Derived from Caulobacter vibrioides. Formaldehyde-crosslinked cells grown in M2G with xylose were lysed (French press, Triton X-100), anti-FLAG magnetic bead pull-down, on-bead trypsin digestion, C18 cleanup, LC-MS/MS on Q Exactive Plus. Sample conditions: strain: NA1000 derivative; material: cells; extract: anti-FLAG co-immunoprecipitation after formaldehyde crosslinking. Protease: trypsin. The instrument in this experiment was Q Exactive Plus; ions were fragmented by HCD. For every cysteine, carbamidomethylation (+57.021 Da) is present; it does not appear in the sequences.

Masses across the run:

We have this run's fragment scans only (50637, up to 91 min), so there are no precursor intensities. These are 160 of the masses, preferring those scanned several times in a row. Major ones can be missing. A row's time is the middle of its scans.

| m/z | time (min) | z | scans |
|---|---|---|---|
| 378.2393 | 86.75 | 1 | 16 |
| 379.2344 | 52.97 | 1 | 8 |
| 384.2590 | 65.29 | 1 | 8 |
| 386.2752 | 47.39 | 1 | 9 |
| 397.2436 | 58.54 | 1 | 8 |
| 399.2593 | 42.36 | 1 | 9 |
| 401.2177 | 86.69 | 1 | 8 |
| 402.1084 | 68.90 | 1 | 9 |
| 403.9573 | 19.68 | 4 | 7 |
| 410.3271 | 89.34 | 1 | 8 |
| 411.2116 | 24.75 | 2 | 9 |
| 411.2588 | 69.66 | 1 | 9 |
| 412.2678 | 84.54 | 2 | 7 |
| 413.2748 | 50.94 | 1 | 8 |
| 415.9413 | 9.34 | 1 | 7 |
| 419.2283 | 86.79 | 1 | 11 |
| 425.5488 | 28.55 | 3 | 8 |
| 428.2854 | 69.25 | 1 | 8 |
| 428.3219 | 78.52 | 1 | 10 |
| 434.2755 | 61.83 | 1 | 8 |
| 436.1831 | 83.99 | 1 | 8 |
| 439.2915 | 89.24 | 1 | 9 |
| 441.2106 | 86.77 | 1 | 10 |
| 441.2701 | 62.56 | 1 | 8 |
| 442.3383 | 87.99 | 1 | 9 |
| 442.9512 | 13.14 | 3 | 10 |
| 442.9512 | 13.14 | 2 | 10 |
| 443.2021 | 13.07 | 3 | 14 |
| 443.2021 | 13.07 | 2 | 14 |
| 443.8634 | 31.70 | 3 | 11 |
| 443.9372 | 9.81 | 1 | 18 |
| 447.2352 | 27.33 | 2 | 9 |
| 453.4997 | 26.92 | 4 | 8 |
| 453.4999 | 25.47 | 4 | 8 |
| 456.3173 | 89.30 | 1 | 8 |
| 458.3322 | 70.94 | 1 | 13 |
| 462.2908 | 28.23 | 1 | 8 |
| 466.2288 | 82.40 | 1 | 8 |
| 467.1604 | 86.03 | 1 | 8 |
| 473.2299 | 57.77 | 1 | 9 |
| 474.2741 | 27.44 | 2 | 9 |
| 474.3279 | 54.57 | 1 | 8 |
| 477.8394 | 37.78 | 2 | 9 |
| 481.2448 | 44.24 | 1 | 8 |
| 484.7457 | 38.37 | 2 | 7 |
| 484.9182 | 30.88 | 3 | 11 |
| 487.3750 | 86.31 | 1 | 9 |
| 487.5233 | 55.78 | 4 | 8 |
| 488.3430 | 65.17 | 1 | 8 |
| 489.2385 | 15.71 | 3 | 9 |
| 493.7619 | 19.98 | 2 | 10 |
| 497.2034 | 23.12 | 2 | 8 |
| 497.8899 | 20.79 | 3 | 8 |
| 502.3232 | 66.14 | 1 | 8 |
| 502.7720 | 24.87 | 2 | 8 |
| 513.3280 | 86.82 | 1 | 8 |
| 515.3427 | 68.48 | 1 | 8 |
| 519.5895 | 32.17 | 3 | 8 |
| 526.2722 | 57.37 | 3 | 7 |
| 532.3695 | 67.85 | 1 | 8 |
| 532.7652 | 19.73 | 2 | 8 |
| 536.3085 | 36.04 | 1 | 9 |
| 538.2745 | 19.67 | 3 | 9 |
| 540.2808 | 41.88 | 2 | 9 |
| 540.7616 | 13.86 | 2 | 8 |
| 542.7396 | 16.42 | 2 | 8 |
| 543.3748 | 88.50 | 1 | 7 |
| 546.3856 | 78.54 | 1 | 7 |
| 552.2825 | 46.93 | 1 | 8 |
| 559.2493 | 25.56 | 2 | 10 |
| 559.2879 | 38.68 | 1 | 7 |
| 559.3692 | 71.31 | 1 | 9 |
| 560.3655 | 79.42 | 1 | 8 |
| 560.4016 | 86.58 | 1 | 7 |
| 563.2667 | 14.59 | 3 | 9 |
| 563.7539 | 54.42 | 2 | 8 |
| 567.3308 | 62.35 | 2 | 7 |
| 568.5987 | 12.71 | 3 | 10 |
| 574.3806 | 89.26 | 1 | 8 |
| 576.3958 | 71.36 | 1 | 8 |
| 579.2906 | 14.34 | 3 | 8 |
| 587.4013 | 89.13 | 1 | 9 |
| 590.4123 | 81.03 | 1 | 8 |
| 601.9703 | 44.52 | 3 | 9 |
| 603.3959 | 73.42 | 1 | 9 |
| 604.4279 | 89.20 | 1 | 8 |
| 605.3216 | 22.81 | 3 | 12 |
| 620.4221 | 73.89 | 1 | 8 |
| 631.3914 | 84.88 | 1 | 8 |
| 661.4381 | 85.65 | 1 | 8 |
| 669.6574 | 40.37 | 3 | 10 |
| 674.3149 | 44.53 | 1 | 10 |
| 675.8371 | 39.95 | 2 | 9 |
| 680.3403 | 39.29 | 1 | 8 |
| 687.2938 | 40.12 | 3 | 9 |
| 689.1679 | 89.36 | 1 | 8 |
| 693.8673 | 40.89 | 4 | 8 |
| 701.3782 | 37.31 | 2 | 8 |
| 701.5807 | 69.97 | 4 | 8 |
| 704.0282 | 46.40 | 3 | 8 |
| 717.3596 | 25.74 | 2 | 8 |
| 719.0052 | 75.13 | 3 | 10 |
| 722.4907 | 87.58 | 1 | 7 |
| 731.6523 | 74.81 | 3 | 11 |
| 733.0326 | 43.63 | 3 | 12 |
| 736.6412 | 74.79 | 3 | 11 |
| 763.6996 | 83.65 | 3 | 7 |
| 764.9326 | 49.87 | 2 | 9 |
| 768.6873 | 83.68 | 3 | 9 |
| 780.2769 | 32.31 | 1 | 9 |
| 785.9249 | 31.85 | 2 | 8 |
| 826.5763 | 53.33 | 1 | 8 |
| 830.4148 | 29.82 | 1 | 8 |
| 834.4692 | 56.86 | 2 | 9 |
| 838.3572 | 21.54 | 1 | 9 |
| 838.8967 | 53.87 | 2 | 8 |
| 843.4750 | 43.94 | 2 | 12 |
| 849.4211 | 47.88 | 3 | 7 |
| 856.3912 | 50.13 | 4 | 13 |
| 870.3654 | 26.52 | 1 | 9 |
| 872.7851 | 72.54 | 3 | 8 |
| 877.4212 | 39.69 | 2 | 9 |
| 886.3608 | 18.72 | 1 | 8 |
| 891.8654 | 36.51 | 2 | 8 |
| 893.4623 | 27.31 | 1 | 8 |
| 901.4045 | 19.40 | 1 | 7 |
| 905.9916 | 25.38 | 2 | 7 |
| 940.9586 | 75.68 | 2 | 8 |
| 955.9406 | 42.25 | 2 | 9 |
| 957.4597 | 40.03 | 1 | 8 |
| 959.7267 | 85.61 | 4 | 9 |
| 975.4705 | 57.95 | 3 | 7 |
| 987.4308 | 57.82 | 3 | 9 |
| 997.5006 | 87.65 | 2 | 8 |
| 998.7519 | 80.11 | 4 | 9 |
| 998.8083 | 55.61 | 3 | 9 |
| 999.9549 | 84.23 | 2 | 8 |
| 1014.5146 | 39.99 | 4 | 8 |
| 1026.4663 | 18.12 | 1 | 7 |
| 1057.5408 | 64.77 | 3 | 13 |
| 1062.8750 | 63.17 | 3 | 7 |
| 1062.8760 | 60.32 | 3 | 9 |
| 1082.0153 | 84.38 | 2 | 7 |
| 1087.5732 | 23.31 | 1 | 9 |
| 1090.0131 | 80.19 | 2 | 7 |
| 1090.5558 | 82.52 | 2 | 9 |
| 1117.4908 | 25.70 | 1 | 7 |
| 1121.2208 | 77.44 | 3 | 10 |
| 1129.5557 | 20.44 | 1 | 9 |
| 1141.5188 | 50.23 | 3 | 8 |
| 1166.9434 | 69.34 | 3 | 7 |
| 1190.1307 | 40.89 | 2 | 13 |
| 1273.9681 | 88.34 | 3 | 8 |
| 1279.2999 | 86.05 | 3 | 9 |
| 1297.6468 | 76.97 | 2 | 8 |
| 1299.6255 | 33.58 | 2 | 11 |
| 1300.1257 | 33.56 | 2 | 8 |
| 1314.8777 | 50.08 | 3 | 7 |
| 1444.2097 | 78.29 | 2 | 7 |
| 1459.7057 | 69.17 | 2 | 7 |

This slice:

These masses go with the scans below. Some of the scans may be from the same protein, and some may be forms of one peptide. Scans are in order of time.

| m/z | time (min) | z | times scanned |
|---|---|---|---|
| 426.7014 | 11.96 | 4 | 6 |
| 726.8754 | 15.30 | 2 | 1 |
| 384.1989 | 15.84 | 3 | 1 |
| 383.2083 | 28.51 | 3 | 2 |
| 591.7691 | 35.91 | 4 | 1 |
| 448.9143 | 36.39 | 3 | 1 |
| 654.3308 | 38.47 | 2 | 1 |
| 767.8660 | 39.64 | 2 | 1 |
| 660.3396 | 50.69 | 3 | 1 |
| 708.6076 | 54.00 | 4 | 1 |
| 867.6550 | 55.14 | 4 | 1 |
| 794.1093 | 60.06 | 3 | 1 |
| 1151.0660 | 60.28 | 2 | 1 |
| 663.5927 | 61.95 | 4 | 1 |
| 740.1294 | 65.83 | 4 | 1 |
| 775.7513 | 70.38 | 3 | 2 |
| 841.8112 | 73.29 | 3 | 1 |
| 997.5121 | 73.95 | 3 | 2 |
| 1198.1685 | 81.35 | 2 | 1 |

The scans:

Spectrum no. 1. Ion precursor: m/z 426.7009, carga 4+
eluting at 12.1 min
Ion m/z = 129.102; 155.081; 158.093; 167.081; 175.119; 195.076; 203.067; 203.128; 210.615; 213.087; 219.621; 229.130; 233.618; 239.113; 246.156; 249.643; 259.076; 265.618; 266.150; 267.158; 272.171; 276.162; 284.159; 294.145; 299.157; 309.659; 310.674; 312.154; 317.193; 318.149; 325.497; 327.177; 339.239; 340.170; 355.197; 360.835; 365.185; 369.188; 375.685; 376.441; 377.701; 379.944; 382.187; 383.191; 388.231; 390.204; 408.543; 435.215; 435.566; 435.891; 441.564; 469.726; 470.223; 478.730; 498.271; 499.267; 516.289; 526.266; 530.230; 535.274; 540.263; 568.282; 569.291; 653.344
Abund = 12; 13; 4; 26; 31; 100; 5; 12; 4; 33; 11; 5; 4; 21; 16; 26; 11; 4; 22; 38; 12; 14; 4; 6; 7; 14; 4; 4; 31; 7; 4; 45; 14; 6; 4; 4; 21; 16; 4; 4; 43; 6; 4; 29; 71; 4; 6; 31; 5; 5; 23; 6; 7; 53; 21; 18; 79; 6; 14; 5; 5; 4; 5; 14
Plausible peptides: no peptide assigned

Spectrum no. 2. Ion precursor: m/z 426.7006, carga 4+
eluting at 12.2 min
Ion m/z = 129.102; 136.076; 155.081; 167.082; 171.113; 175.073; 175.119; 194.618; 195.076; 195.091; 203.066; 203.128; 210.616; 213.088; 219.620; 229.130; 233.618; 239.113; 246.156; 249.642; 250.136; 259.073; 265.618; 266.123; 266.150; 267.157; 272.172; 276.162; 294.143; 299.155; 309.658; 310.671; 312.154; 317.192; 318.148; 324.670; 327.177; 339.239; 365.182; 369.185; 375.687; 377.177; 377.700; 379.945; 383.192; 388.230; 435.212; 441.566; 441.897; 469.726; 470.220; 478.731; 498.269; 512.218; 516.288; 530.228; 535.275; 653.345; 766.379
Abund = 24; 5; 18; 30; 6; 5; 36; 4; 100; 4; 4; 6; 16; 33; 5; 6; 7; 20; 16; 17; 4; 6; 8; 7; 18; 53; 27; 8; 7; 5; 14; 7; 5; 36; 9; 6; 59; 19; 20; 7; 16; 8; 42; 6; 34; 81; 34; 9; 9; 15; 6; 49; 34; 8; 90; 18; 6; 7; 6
Plausible peptides: no peptide assigned

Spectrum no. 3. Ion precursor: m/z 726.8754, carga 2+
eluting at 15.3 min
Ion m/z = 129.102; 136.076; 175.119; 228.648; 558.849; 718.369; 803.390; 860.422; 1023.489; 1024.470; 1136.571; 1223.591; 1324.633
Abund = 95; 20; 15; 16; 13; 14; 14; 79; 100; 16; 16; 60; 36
Plausible peptides:
  KTSIYGGSNEIQR, almost certain
Protein: Acyl-CoA dehydrogenase (CCNA_01368, A0A0H3C7R5)
Fragment ions:
175.12 y1 +R
803.39 y7
860.42 y8 +G
1023.49 y9 +Y
1136.57 y10 +I
1223.59 y11 +S
1324.63 y12 +T
718.37 precursor-17^2+
136.08 imm(Y)

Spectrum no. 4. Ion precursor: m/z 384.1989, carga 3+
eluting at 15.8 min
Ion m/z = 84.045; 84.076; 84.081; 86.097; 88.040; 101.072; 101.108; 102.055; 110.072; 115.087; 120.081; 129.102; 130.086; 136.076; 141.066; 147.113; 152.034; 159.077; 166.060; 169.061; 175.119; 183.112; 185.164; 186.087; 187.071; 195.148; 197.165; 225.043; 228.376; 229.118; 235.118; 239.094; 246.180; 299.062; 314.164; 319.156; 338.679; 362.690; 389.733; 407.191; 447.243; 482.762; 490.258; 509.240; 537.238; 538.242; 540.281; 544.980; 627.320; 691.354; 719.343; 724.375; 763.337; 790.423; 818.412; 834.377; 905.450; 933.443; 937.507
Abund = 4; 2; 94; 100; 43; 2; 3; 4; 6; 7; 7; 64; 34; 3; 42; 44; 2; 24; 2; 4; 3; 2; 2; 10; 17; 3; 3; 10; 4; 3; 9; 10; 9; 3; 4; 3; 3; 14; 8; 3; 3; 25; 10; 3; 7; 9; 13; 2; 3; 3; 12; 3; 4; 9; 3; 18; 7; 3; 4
Plausible peptides:
  ADADRFTGAVK, almost certain
Protein: Sulfate/thiosulfate import ATP-binding protein CysA (cysA, Q9A7X1)
Fragment ions:
147.11 y1 +K
246.18 y2 +V
389.73 y7^2+
447.24 y8^2+ +D
482.76 y9^2+ +A
540.28 y10^2+ +D
187.07 b2 +AD
834.38 b8
129.10 y1-18
130.09 y1-17
169.06 b2-18
159.08 a2
84.08 imm(K-17)
88.04 imm(D)
101.11 imm(K)
120.08 imm(F)

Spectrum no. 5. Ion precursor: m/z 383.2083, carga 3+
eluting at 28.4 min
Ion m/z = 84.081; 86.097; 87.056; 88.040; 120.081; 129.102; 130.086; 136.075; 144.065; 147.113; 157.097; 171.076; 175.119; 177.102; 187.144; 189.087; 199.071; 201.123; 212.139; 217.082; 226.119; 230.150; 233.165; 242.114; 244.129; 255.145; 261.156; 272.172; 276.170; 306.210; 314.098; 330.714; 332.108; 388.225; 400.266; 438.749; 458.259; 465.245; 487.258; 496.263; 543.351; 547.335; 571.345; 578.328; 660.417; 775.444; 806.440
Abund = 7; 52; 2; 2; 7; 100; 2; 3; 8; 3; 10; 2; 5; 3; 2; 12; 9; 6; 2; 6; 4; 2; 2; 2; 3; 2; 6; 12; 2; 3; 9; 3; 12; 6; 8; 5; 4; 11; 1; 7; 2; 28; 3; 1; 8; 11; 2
Plausible peptides:
  GVDTDIFKPR, almost certain
Protein: GT1-family glycosyltransferase (CCNA_03455, A0A0H3CEZ7)
Fragment ions:
175.12 y1 +R
272.17 y2 +P
400.27 y3 +K
547.34 y4 +F
660.42 y5 +I
330.71 y5^2+
775.44 y6 +D
388.23 y6^2+
438.75 y7^2+ +T
496.26 y8^2+ +D
157.10 b2 +GV
255.15 y2-17
129.10 a2
244.13 a3
189.09 DT-28 internal
199.07 DT-18 internal
217.08 DT internal
276.17 FK internal
314.10 DTD-18 internal
332.11 DTD internal
84.08 imm(K-17)
86.10 imm(L/I)
88.04 imm(D)
120.08 imm(F)
Probably mixed in: LTKDLIGFNK/3 at m/z 383.56, with y1 147.11, y2 261.16, b4 458.26, y4 465.25, b5 571.35, y5 578.33, y7 806.44

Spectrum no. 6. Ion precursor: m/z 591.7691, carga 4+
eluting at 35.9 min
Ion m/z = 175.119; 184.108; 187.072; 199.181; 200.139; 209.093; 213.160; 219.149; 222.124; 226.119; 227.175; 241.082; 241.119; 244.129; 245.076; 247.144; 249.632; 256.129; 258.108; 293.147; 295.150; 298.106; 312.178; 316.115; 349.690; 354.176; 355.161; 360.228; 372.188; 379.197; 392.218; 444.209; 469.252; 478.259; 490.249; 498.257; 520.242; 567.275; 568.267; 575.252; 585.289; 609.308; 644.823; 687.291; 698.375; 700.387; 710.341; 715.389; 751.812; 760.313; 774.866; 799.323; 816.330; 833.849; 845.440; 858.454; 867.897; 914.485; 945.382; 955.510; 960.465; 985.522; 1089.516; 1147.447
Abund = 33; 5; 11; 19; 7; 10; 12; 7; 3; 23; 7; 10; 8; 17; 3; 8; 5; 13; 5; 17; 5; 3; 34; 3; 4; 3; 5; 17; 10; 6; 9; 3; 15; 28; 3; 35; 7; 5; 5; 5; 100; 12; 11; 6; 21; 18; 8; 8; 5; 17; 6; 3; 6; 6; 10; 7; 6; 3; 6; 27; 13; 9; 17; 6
Plausible peptides:
  DKQEEGEEMAKEDFLSWHR, almost certain
Protein: Acyl-CoA dehydrogenase (CCNA_01368, A0A0H3C7R5)
Fragment ions:
175.12 y1 +R
312.18 y2 +H
498.26 y3 +W
249.63 y3^2+
585.29 y4 +S
293.15 y4^2+
698.38 y5 +L
349.69 y5^2+
845.44 y6 +F
960.47 y7 +D
1089.52 y8 +E
609.31 y9^2+ +K
644.82 y10^2+ +A
710.34 y11^2+ +M
774.87 y12^2+ +E
867.90 y14^2+ +GE
244.13 b2 +DK
372.19 b3 +Q
687.29 b6 +EEG
816.33 b7 +E
945.38 b8 +E
1147.45 b10 +MA
760.31 b13^2+ +KED
833.85 b14^2+ +F
295.15 y2-17
241.12 y3-17^2+
567.28 y4-18
568.27 y4-17
226.12 b2-18
354.18 b3-18
355.16 b3-17
187.07 EG internal
200.14 AK internal
245.08 ED internal
258.11 QE internal
316.12 EEG internal
444.21 AKED internal
520.24 KEDF internal

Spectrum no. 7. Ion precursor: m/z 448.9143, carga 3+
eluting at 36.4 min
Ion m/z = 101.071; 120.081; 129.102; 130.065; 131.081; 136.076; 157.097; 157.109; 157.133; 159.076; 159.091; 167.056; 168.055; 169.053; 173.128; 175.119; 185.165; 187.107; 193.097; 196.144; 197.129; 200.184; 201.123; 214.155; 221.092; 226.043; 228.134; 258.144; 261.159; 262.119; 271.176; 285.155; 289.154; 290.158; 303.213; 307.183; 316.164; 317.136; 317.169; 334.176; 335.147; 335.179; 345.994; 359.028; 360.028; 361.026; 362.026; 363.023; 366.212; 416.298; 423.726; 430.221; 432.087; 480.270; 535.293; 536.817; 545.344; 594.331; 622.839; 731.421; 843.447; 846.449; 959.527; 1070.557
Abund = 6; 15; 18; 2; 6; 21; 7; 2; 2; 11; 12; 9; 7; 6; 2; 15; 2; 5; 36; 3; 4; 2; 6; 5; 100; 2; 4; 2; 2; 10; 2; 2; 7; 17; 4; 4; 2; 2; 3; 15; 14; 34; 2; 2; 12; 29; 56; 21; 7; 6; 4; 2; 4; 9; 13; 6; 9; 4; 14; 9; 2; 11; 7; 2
Plausible peptides:
  TGVQLDWEIKR, almost certain
Protein: UDP-N-acetylenolpyruvoylglucosamine reductase (murB, B8H085)
Fragment ions:
175.12 y1 +R
303.21 y2 +K
416.30 y3 +I
545.34 y4 +E
731.42 y5 +W
366.21 y5^2+
846.45 y6 +D
423.73 y6^2+
959.53 y7 +L
480.27 y7^2+
159.08 b2 +TG
258.14 b3 +V
157.11 y1-18
1070.56 y8-17
535.29 y8-18^2+
131.08 a2
101.07 imm(Q)
159.09 imm(W)

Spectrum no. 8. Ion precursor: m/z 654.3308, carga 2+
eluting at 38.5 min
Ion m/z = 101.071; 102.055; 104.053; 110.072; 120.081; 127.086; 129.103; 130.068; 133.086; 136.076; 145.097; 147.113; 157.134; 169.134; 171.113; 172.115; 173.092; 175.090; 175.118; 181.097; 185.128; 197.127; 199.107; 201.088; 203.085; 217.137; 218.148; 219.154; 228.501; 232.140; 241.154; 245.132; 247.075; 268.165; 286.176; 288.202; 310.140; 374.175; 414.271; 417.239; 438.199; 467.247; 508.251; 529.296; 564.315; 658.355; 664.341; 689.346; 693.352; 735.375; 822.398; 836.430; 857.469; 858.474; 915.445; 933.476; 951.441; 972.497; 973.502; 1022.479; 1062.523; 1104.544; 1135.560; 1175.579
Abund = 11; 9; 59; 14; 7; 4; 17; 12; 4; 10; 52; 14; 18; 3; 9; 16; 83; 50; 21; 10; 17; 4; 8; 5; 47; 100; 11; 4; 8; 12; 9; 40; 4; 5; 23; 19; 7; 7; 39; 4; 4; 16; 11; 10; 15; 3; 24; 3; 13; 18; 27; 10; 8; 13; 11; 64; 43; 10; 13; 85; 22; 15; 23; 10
Plausible peptides:
  TAIAEEEFELR, almost certain
Protein: Cyclic di-GMP effector protein PopA (popA, A0A0H3C8I4)
Fragment ions:
175.12 y1 +R
288.20 y2 +L
564.32 y4 +FE
693.35 y5 +E
822.40 y6 +E
951.44 y7 +E
1022.48 y8 +A
1135.56 y9 +I
173.09 b2 +TA
286.18 b3 +I
268.17 b3-18
145.10 a2
102.06 imm(E)
120.08 imm(F)
Probably mixed in: MAMDSLQDPVAK/2 at m/z 653.31, with y1 147.11, b2 203.09, y2 218.15, y4 414.27, y5 529.30, y8 857.47, y9 972.50

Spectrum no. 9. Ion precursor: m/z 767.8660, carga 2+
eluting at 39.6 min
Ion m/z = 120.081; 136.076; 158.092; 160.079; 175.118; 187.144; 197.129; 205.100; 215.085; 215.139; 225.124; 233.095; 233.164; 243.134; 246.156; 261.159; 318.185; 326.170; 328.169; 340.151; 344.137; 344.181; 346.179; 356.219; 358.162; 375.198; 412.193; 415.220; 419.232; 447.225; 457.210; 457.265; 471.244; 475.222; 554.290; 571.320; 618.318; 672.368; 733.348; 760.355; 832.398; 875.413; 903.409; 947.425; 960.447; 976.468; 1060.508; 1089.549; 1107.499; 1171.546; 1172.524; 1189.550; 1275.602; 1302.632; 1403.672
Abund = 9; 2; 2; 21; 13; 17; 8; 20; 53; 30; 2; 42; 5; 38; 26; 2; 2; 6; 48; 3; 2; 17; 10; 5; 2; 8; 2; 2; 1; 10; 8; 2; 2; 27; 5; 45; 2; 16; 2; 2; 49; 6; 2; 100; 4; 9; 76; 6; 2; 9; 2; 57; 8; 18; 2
Plausible peptides:
  MTIEIDCTPVEAR, almost certain
Protein: Uncharacterized protein (CCNA_03873, A0A0H3CDE0)
Fragment ions:
175.12 y1 +R
246.16 y2 +A
375.20 y3 +E
571.32 y5 +PV
672.37 y6 +T
832.40 y7 +C
947.43 y8 +D
1060.51 y9 +I
1189.55 y10 +E
1302.63 y11 +I
1403.67 y12 +T
233.10 b2 +MT
346.18 b3 +I
475.22 b4 +E
158.09 y1-17
554.29 y5-17
1171.55 y10-18
1172.52 y10-17
215.09 b2-18
328.17 b3-18
457.21 b4-18
205.10 a2
318.19 a3
447.23 a4
187.14 TI-28 internal
197.13 PV internal
215.14 TI internal
225.12 IE-18 internal
243.13 IE internal
326.17 PVE internal
340.15 EID-18 internal
344.18 TIE internal
356.22 IEI internal
358.16 EID internal
457.27 TIEI internal
471.24 IEID internal

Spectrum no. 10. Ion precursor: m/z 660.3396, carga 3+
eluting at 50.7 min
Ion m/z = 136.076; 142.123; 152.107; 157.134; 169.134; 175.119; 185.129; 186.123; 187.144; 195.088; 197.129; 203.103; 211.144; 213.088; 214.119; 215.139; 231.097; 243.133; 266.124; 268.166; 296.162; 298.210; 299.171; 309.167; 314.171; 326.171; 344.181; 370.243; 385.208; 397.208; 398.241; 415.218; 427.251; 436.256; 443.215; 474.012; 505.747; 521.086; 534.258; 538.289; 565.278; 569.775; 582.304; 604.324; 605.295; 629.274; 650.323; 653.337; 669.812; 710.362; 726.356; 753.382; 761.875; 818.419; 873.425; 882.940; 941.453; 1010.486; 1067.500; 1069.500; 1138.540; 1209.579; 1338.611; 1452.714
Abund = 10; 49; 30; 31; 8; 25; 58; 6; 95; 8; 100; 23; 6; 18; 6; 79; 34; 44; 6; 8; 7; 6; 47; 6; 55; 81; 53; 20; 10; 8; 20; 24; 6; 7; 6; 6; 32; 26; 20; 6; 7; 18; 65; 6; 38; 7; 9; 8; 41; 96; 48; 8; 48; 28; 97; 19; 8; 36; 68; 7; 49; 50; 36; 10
Plausible peptides:
  LTELALEAAGHYGAPYFR, almost certain
Protein: Acyl-CoA dehydrogenase (CCNA_01368, A0A0H3C7R5)
Fragment ions:
175.12 y1 +R
582.30 y4 +PYF
653.34 y5 +A
710.36 y6 +G
873.43 y7 +Y
1010.49 y8 +H
505.75 y8^2+
1067.50 y9 +G
534.26 y9^2+
1138.54 y10 +A
569.78 y10^2+
1209.58 y11 +A
605.30 y11^2+
1338.61 y12 +E
669.81 y12^2+
726.36 y13^2+ +L
761.88 y14^2+ +A
818.42 y15^2+ +L
882.94 y16^2+ +E
215.14 b2 +LT
344.18 b3 +E
565.28 y4-17
197.13 b2-18
326.17 b3-18
187.14 a2
157.13 LA-28 internal
185.13 LA internal
195.09 GH internal
203.10 TE-28 internal
213.09 TE-18 internal
231.10 TE internal
243.13 EL internal
266.12 AGH internal
296.16 ELA-18 internal
298.21 LAL internal
314.17 ELA internal
385.21 ALEA internal
415.22 TELA internal
136.08 imm(Y)

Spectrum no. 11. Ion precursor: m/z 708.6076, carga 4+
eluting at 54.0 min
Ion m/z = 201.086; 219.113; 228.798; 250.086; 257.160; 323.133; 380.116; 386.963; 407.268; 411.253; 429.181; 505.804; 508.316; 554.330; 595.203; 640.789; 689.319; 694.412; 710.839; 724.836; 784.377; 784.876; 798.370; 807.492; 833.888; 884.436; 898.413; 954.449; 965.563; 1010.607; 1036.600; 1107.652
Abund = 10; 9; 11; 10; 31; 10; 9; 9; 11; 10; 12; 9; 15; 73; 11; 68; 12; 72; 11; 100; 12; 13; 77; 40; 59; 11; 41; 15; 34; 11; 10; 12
Plausible peptides:
  SVDHGLAHHPDNPAFAEASALSVTFLK, highly likely
Protein: Alpha/beta hydrolase family protein (CCNA_00901, A0A0H3C6S1)
Fragment ions:
407.27 y3 +FLK
508.32 y4 +T
694.41 y6 +SV
807.49 y7 +L
965.56 y9 +SA
1036.60 y10 +A
954.45 b9
640.79 b12^2+ +PDN
689.32 b13^2+ +P
724.84 b14^2+ +A
798.37 b15^2+ +F
833.89 b16^2+ +A
898.41 b17^2+ +E
201.09 AE internal
219.11 AF internal

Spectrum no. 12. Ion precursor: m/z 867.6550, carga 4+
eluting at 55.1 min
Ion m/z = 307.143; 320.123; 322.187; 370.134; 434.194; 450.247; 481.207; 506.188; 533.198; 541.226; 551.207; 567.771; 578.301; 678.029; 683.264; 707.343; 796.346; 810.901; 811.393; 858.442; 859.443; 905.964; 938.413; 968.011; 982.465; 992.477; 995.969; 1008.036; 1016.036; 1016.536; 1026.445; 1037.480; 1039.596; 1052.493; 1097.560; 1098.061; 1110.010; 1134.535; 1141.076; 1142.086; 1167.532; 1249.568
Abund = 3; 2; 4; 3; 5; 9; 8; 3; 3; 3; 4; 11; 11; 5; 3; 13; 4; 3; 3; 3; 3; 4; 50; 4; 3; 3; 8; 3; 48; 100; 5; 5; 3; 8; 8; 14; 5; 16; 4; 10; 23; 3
Plausible peptides:
  MVDACAAHGIKPFYGPFGAIDDPVACEQQFR, highly likely
Protein: Citrate lyase beta subunit (CCNA_03094, A0A0H3CAR4)
Fragment ions:
322.19 y2 +FR
450.25 y3 +Q
578.30 y4 +Q
707.34 y5 +E
434.19 y6^2+ +C
938.41 y7 +A
1037.48 y8 +V
1134.54 y9 +P
567.77 y9^2+
1249.57 y10 +D
1026.45 b10
995.97 b19^2+
1052.49 b20^2+ +I
1110.01 b21^2+ +D
1167.53 b22^2+ +D

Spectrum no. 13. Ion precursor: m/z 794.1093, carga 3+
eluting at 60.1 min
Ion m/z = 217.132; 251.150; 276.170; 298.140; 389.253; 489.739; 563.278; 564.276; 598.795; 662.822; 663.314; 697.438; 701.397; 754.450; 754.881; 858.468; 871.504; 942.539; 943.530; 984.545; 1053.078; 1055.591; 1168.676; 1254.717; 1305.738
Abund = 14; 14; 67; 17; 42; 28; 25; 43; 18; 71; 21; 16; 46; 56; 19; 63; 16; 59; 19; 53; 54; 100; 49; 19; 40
Plausible peptides:
  FKLFEPEAIHIATEGPIGLAAR, highly likely
Protein: GT1-family glycosyltransferase (CCNA_03455, A0A0H3CEZ7)
Fragment ions:
697.44 y7
754.45 y8 +G
984.55 y10 +TE
1055.59 y11 +A
1168.68 y12 +I
1305.74 y13 +H
858.47 y17^2+
1053.08 y20^2+ +LFE
276.17 b2 +FK
389.25 b3 +L
701.40 y14-17^2+
251.15 IH internal
298.14 PEA internal

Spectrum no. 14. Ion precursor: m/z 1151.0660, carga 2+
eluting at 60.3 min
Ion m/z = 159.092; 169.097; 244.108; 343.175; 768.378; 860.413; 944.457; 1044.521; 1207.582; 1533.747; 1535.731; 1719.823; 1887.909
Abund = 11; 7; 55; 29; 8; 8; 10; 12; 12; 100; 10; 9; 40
Plausible peptides:
  GWVAPAWPTQYGGPGWTSVQR, highly likely
Protein: Acyl-CoA dehydrogenase (CCNA_01368, A0A0H3C7R5)
Fragment ions:
1044.52 y10
1207.58 y11 +Y
1533.75 y14 +PTQ
1719.82 y15 +W
860.41 y15^2+
1887.91 y17 +PA
944.46 y17^2+
244.11 b2 +GW
343.18 b3 +V
768.38 b7
169.10 AP internal
159.09 imm(W)

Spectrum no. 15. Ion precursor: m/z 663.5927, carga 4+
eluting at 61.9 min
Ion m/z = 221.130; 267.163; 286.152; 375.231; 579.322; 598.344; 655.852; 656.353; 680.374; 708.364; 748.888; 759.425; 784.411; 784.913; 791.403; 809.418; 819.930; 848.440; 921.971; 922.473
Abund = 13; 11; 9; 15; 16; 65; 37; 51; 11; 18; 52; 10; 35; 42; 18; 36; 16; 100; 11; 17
Plausible peptides:
  ERPPVETFGAAWDALFDRPIAHR, almost certain
Protein: Glycerophosphoryl diester phosphodiesterase (CCNA_02240, A0A0H3C9X0)
Fragment ions:
375.23 y6^2+
598.34 y10^2+
655.85 y11^2+ +D
748.89 y12^2+ +W
784.41 y13^2+ +A
819.93 y14^2+ +A
848.44 y15^2+ +G
921.97 y16^2+ +F
286.15 b2 +ER
579.32 b5 +PPV
708.36 b6 +E
809.42 b7 +T
791.40 b7-18
680.37 a6
656.35 y11^2+ isotope
784.91 y13^2+ isotope
922.47 y16^2+ isotope

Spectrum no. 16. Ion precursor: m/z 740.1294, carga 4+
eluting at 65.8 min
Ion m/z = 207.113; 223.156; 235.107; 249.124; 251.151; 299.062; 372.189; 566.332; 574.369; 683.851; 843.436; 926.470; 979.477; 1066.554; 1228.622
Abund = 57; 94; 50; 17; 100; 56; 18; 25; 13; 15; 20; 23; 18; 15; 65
Plausible peptides:
  YAIDATKLETELGWTAQETFDTGLRK, about even
Protein: dTDP-glucose 4,6-dehydratase (rfbB, A0A0H3CDX1), if the peptide is right
Fragment ions:
574.37 y5
1066.55 y9
683.85 y12^2+ +TAQ
926.47 y16^2+
235.11 b2 +YA
207.11 a2

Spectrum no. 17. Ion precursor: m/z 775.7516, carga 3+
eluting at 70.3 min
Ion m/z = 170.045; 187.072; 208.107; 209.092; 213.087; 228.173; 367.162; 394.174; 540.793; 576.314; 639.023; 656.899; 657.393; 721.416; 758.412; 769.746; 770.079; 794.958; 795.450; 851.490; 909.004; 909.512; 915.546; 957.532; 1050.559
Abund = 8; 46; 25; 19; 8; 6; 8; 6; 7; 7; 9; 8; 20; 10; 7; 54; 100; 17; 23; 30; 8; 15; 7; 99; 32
Plausible peptides:
  QPGEPDLFEGLARPIFLNVGR, highly likely
Protein: GT1-family glycosyltransferase (CCNA_03455, A0A0H3CEZ7)
Fragment ions:
915.55 y8
656.90 y12^2+
721.42 y13^2+ +E
794.96 y14^2+ +F
851.49 y15^2+ +L
909.00 y16^2+ +D
957.53 y17^2+ +P
1050.56 y19^2+ +GE
208.11 b2-18
209.09 b2-17
394.17 b4-18
769.75 precursor-18^3+
770.08 precursor-17^3+
187.07 GE internal
213.09 PD internal
909.51 y16^2+ isotope

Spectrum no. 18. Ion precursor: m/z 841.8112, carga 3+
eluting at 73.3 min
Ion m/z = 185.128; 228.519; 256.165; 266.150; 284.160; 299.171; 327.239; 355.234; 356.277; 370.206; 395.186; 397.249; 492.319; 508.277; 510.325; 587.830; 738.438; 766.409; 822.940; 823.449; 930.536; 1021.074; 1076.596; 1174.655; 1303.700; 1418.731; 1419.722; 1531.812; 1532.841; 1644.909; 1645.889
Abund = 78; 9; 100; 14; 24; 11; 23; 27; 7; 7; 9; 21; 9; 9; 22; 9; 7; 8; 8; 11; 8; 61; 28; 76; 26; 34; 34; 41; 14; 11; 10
Plausible peptides:
  ALAVQPSVLLLDEPFGALDATVRK, highly likely
Protein: Sulfate/thiosulfate import ATP-binding protein CysA (cysA, Q9A7X1)
Fragment ions:
930.54 y9
1174.66 y11 +PF
587.83 y11^2+
1303.70 y12 +E
1418.73 y13 +D
1531.81 y14 +L
766.41 y14^2+
1644.91 y15 +L
1021.07 y19^2+
185.13 b2 +AL
256.17 b3 +A
355.23 b4 +V
327.24 a4
266.15 PSV-18 internal
284.16 PSV internal
299.17 AVQ internal
510.33 PSVLL internal

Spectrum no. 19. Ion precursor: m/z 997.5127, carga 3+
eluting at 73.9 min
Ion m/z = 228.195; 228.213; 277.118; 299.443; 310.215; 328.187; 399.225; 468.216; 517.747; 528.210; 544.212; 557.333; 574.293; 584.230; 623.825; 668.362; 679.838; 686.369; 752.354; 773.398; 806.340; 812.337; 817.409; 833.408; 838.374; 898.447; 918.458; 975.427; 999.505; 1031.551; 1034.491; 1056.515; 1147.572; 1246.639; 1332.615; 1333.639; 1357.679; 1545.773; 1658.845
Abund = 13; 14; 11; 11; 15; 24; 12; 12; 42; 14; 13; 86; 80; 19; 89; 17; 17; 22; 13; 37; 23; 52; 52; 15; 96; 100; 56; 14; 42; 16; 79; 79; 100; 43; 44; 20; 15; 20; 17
Plausible peptides:
  HSALQDGEPVIVLDAIFEGTPDEPEAIK, highly likely
Protein: UDP-N-acetylenolpyruvoylglucosamine reductase (murB, B8H085)
Fragment ions:
557.33 y5
686.37 y6 +E
898.45 y8 +PD
999.51 y9 +T
1056.52 y10 +G
1332.62 y12 +FE
838.37 b8
468.22 b9^2+ +P
1034.49 b10 +V
517.75 b10^2+
1147.57 b11 +I
574.29 b11^2+
1246.64 b12 +V
623.83 b12^2+
1545.77 b15 +LDA
773.40 b15^2+
1658.85 b16 +I
668.36 y6-18
277.12 FE internal
328.19 VLD internal
399.23 VLDA internal

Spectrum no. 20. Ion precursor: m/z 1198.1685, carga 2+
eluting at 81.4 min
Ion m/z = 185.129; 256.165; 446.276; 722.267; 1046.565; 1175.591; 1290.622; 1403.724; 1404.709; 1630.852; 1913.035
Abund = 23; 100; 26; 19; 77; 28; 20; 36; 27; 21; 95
Relative to scan 18, the neutral mass is about 128.09 Da lighter. Recurring here: scan 18's b2 and b3. Moved by the same mass: that scan's y11 to 1046.57 (y10 here), y12 to 1175.59 (y11 here), y13 to 1290.62 (y12 here), y14 to 1403.72 (y13 here).
Plausible peptides:
  ALAVQPSVLLLDEPFGALDATVR, highly likely
Protein: Sulfate/thiosulfate import ATP-binding protein CysA (cysA, Q9A7X1)
Fragment ions:
446.28 y4
1046.57 y10
1175.59 y11 +E
1290.62 y12 +D
1403.72 y13 +L
1913.04 y18
185.13 b2 +AL
256.17 b3 +A

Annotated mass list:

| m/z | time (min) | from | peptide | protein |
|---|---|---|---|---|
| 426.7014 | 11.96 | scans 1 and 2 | unknown | - |
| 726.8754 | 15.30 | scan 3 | KTSIYGGSNEIQR | Acyl-CoA dehydrogenase (A0A0H3C7R5) |
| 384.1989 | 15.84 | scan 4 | ADADRFTGAVK | cysA |
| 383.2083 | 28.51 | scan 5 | GVDTDIFKPR | GT1-family glycosyltransferase (A0A0H3CEZ7) |
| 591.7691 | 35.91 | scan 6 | DKQEEGEEMAKEDFLSWHR | Acyl-CoA dehydrogenase (A0A0H3C7R5) |
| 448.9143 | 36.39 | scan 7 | TGVQLDWEIKR | murB |
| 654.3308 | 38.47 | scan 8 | TAIAEEEFELR | popA |
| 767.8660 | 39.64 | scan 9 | MTIEIDCTPVEAR | Uncharacterized protein (A0A0H3CDE0) |
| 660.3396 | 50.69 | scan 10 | LTELALEAAGHYGAPYFR | Acyl-CoA dehydrogenase (A0A0H3C7R5) |
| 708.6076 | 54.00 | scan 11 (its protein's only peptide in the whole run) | SVDHGLAHHPDNPAFAEASALSVTFLK | Alpha/beta hydrolase family protein (A0A0H3C6S1) (rests on one peptide) |
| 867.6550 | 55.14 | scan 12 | MVDACAAHGIKPFYGPFGAIDDPVACEQQFR | Citrate lyase beta subunit (A0A0H3CAR4) |
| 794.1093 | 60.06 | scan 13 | FKLFEPEAIHIATEGPIGLAAR | GT1-family glycosyltransferase (A0A0H3CEZ7) |
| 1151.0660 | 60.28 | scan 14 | GWVAPAWPTQYGGPGWTSVQR | Acyl-CoA dehydrogenase (A0A0H3C7R5) |
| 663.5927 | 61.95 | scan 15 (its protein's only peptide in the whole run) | ERPPVETFGAAWDALFDRPIAHR | Glycerophosphoryl diester phosphodiesterase (A0A0H3C9X0) (rests on one peptide) |
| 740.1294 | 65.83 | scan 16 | YAIDATKLETELGWTAQETFDTGLRK (uncertain) | rfbB, if the peptide is right |
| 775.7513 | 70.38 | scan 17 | QPGEPDLFEGLARPIFLNVGR | GT1-family glycosyltransferase (A0A0H3CEZ7) |
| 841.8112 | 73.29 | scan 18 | ALAVQPSVLLLDEPFGALDATVRK | cysA |
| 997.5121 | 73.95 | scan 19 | HSALQDGEPVIVLDAIFEGTPDEPEAIK | murB |
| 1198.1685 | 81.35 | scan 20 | ALAVQPSVLLLDEPFGALDATVR | cysA |

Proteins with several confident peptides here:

- Scans 3, 6, 10 and 14: 4 peptides of Acyl-CoA dehydrogenase (CCNA_01368, A0A0H3C7R5). These scans cover residues 30-48, 54-74, 336-353 and 382-394 of its 404 residues.
- Scans 4, 18 and 20: 3 peptides of Sulfate/thiosulfate import ATP-binding protein CysA (cysA, Q9A7X1). These scans cover residues 150-173 and 318-328 of its 339 residues.
- Scans 5, 13 and 17: 3 peptides of GT1-family glycosyltransferase (CCNA_03455, A0A0H3CEZ7). These scans cover residues 68-89 and 161-191 of its 363 residues.
- Scans 7 and 19: 2 peptides of UDP-N-acetylenolpyruvoylglucosamine reductase (murB, B8H085). These scans cover residues 173-200 and 286-296 of its 301 residues.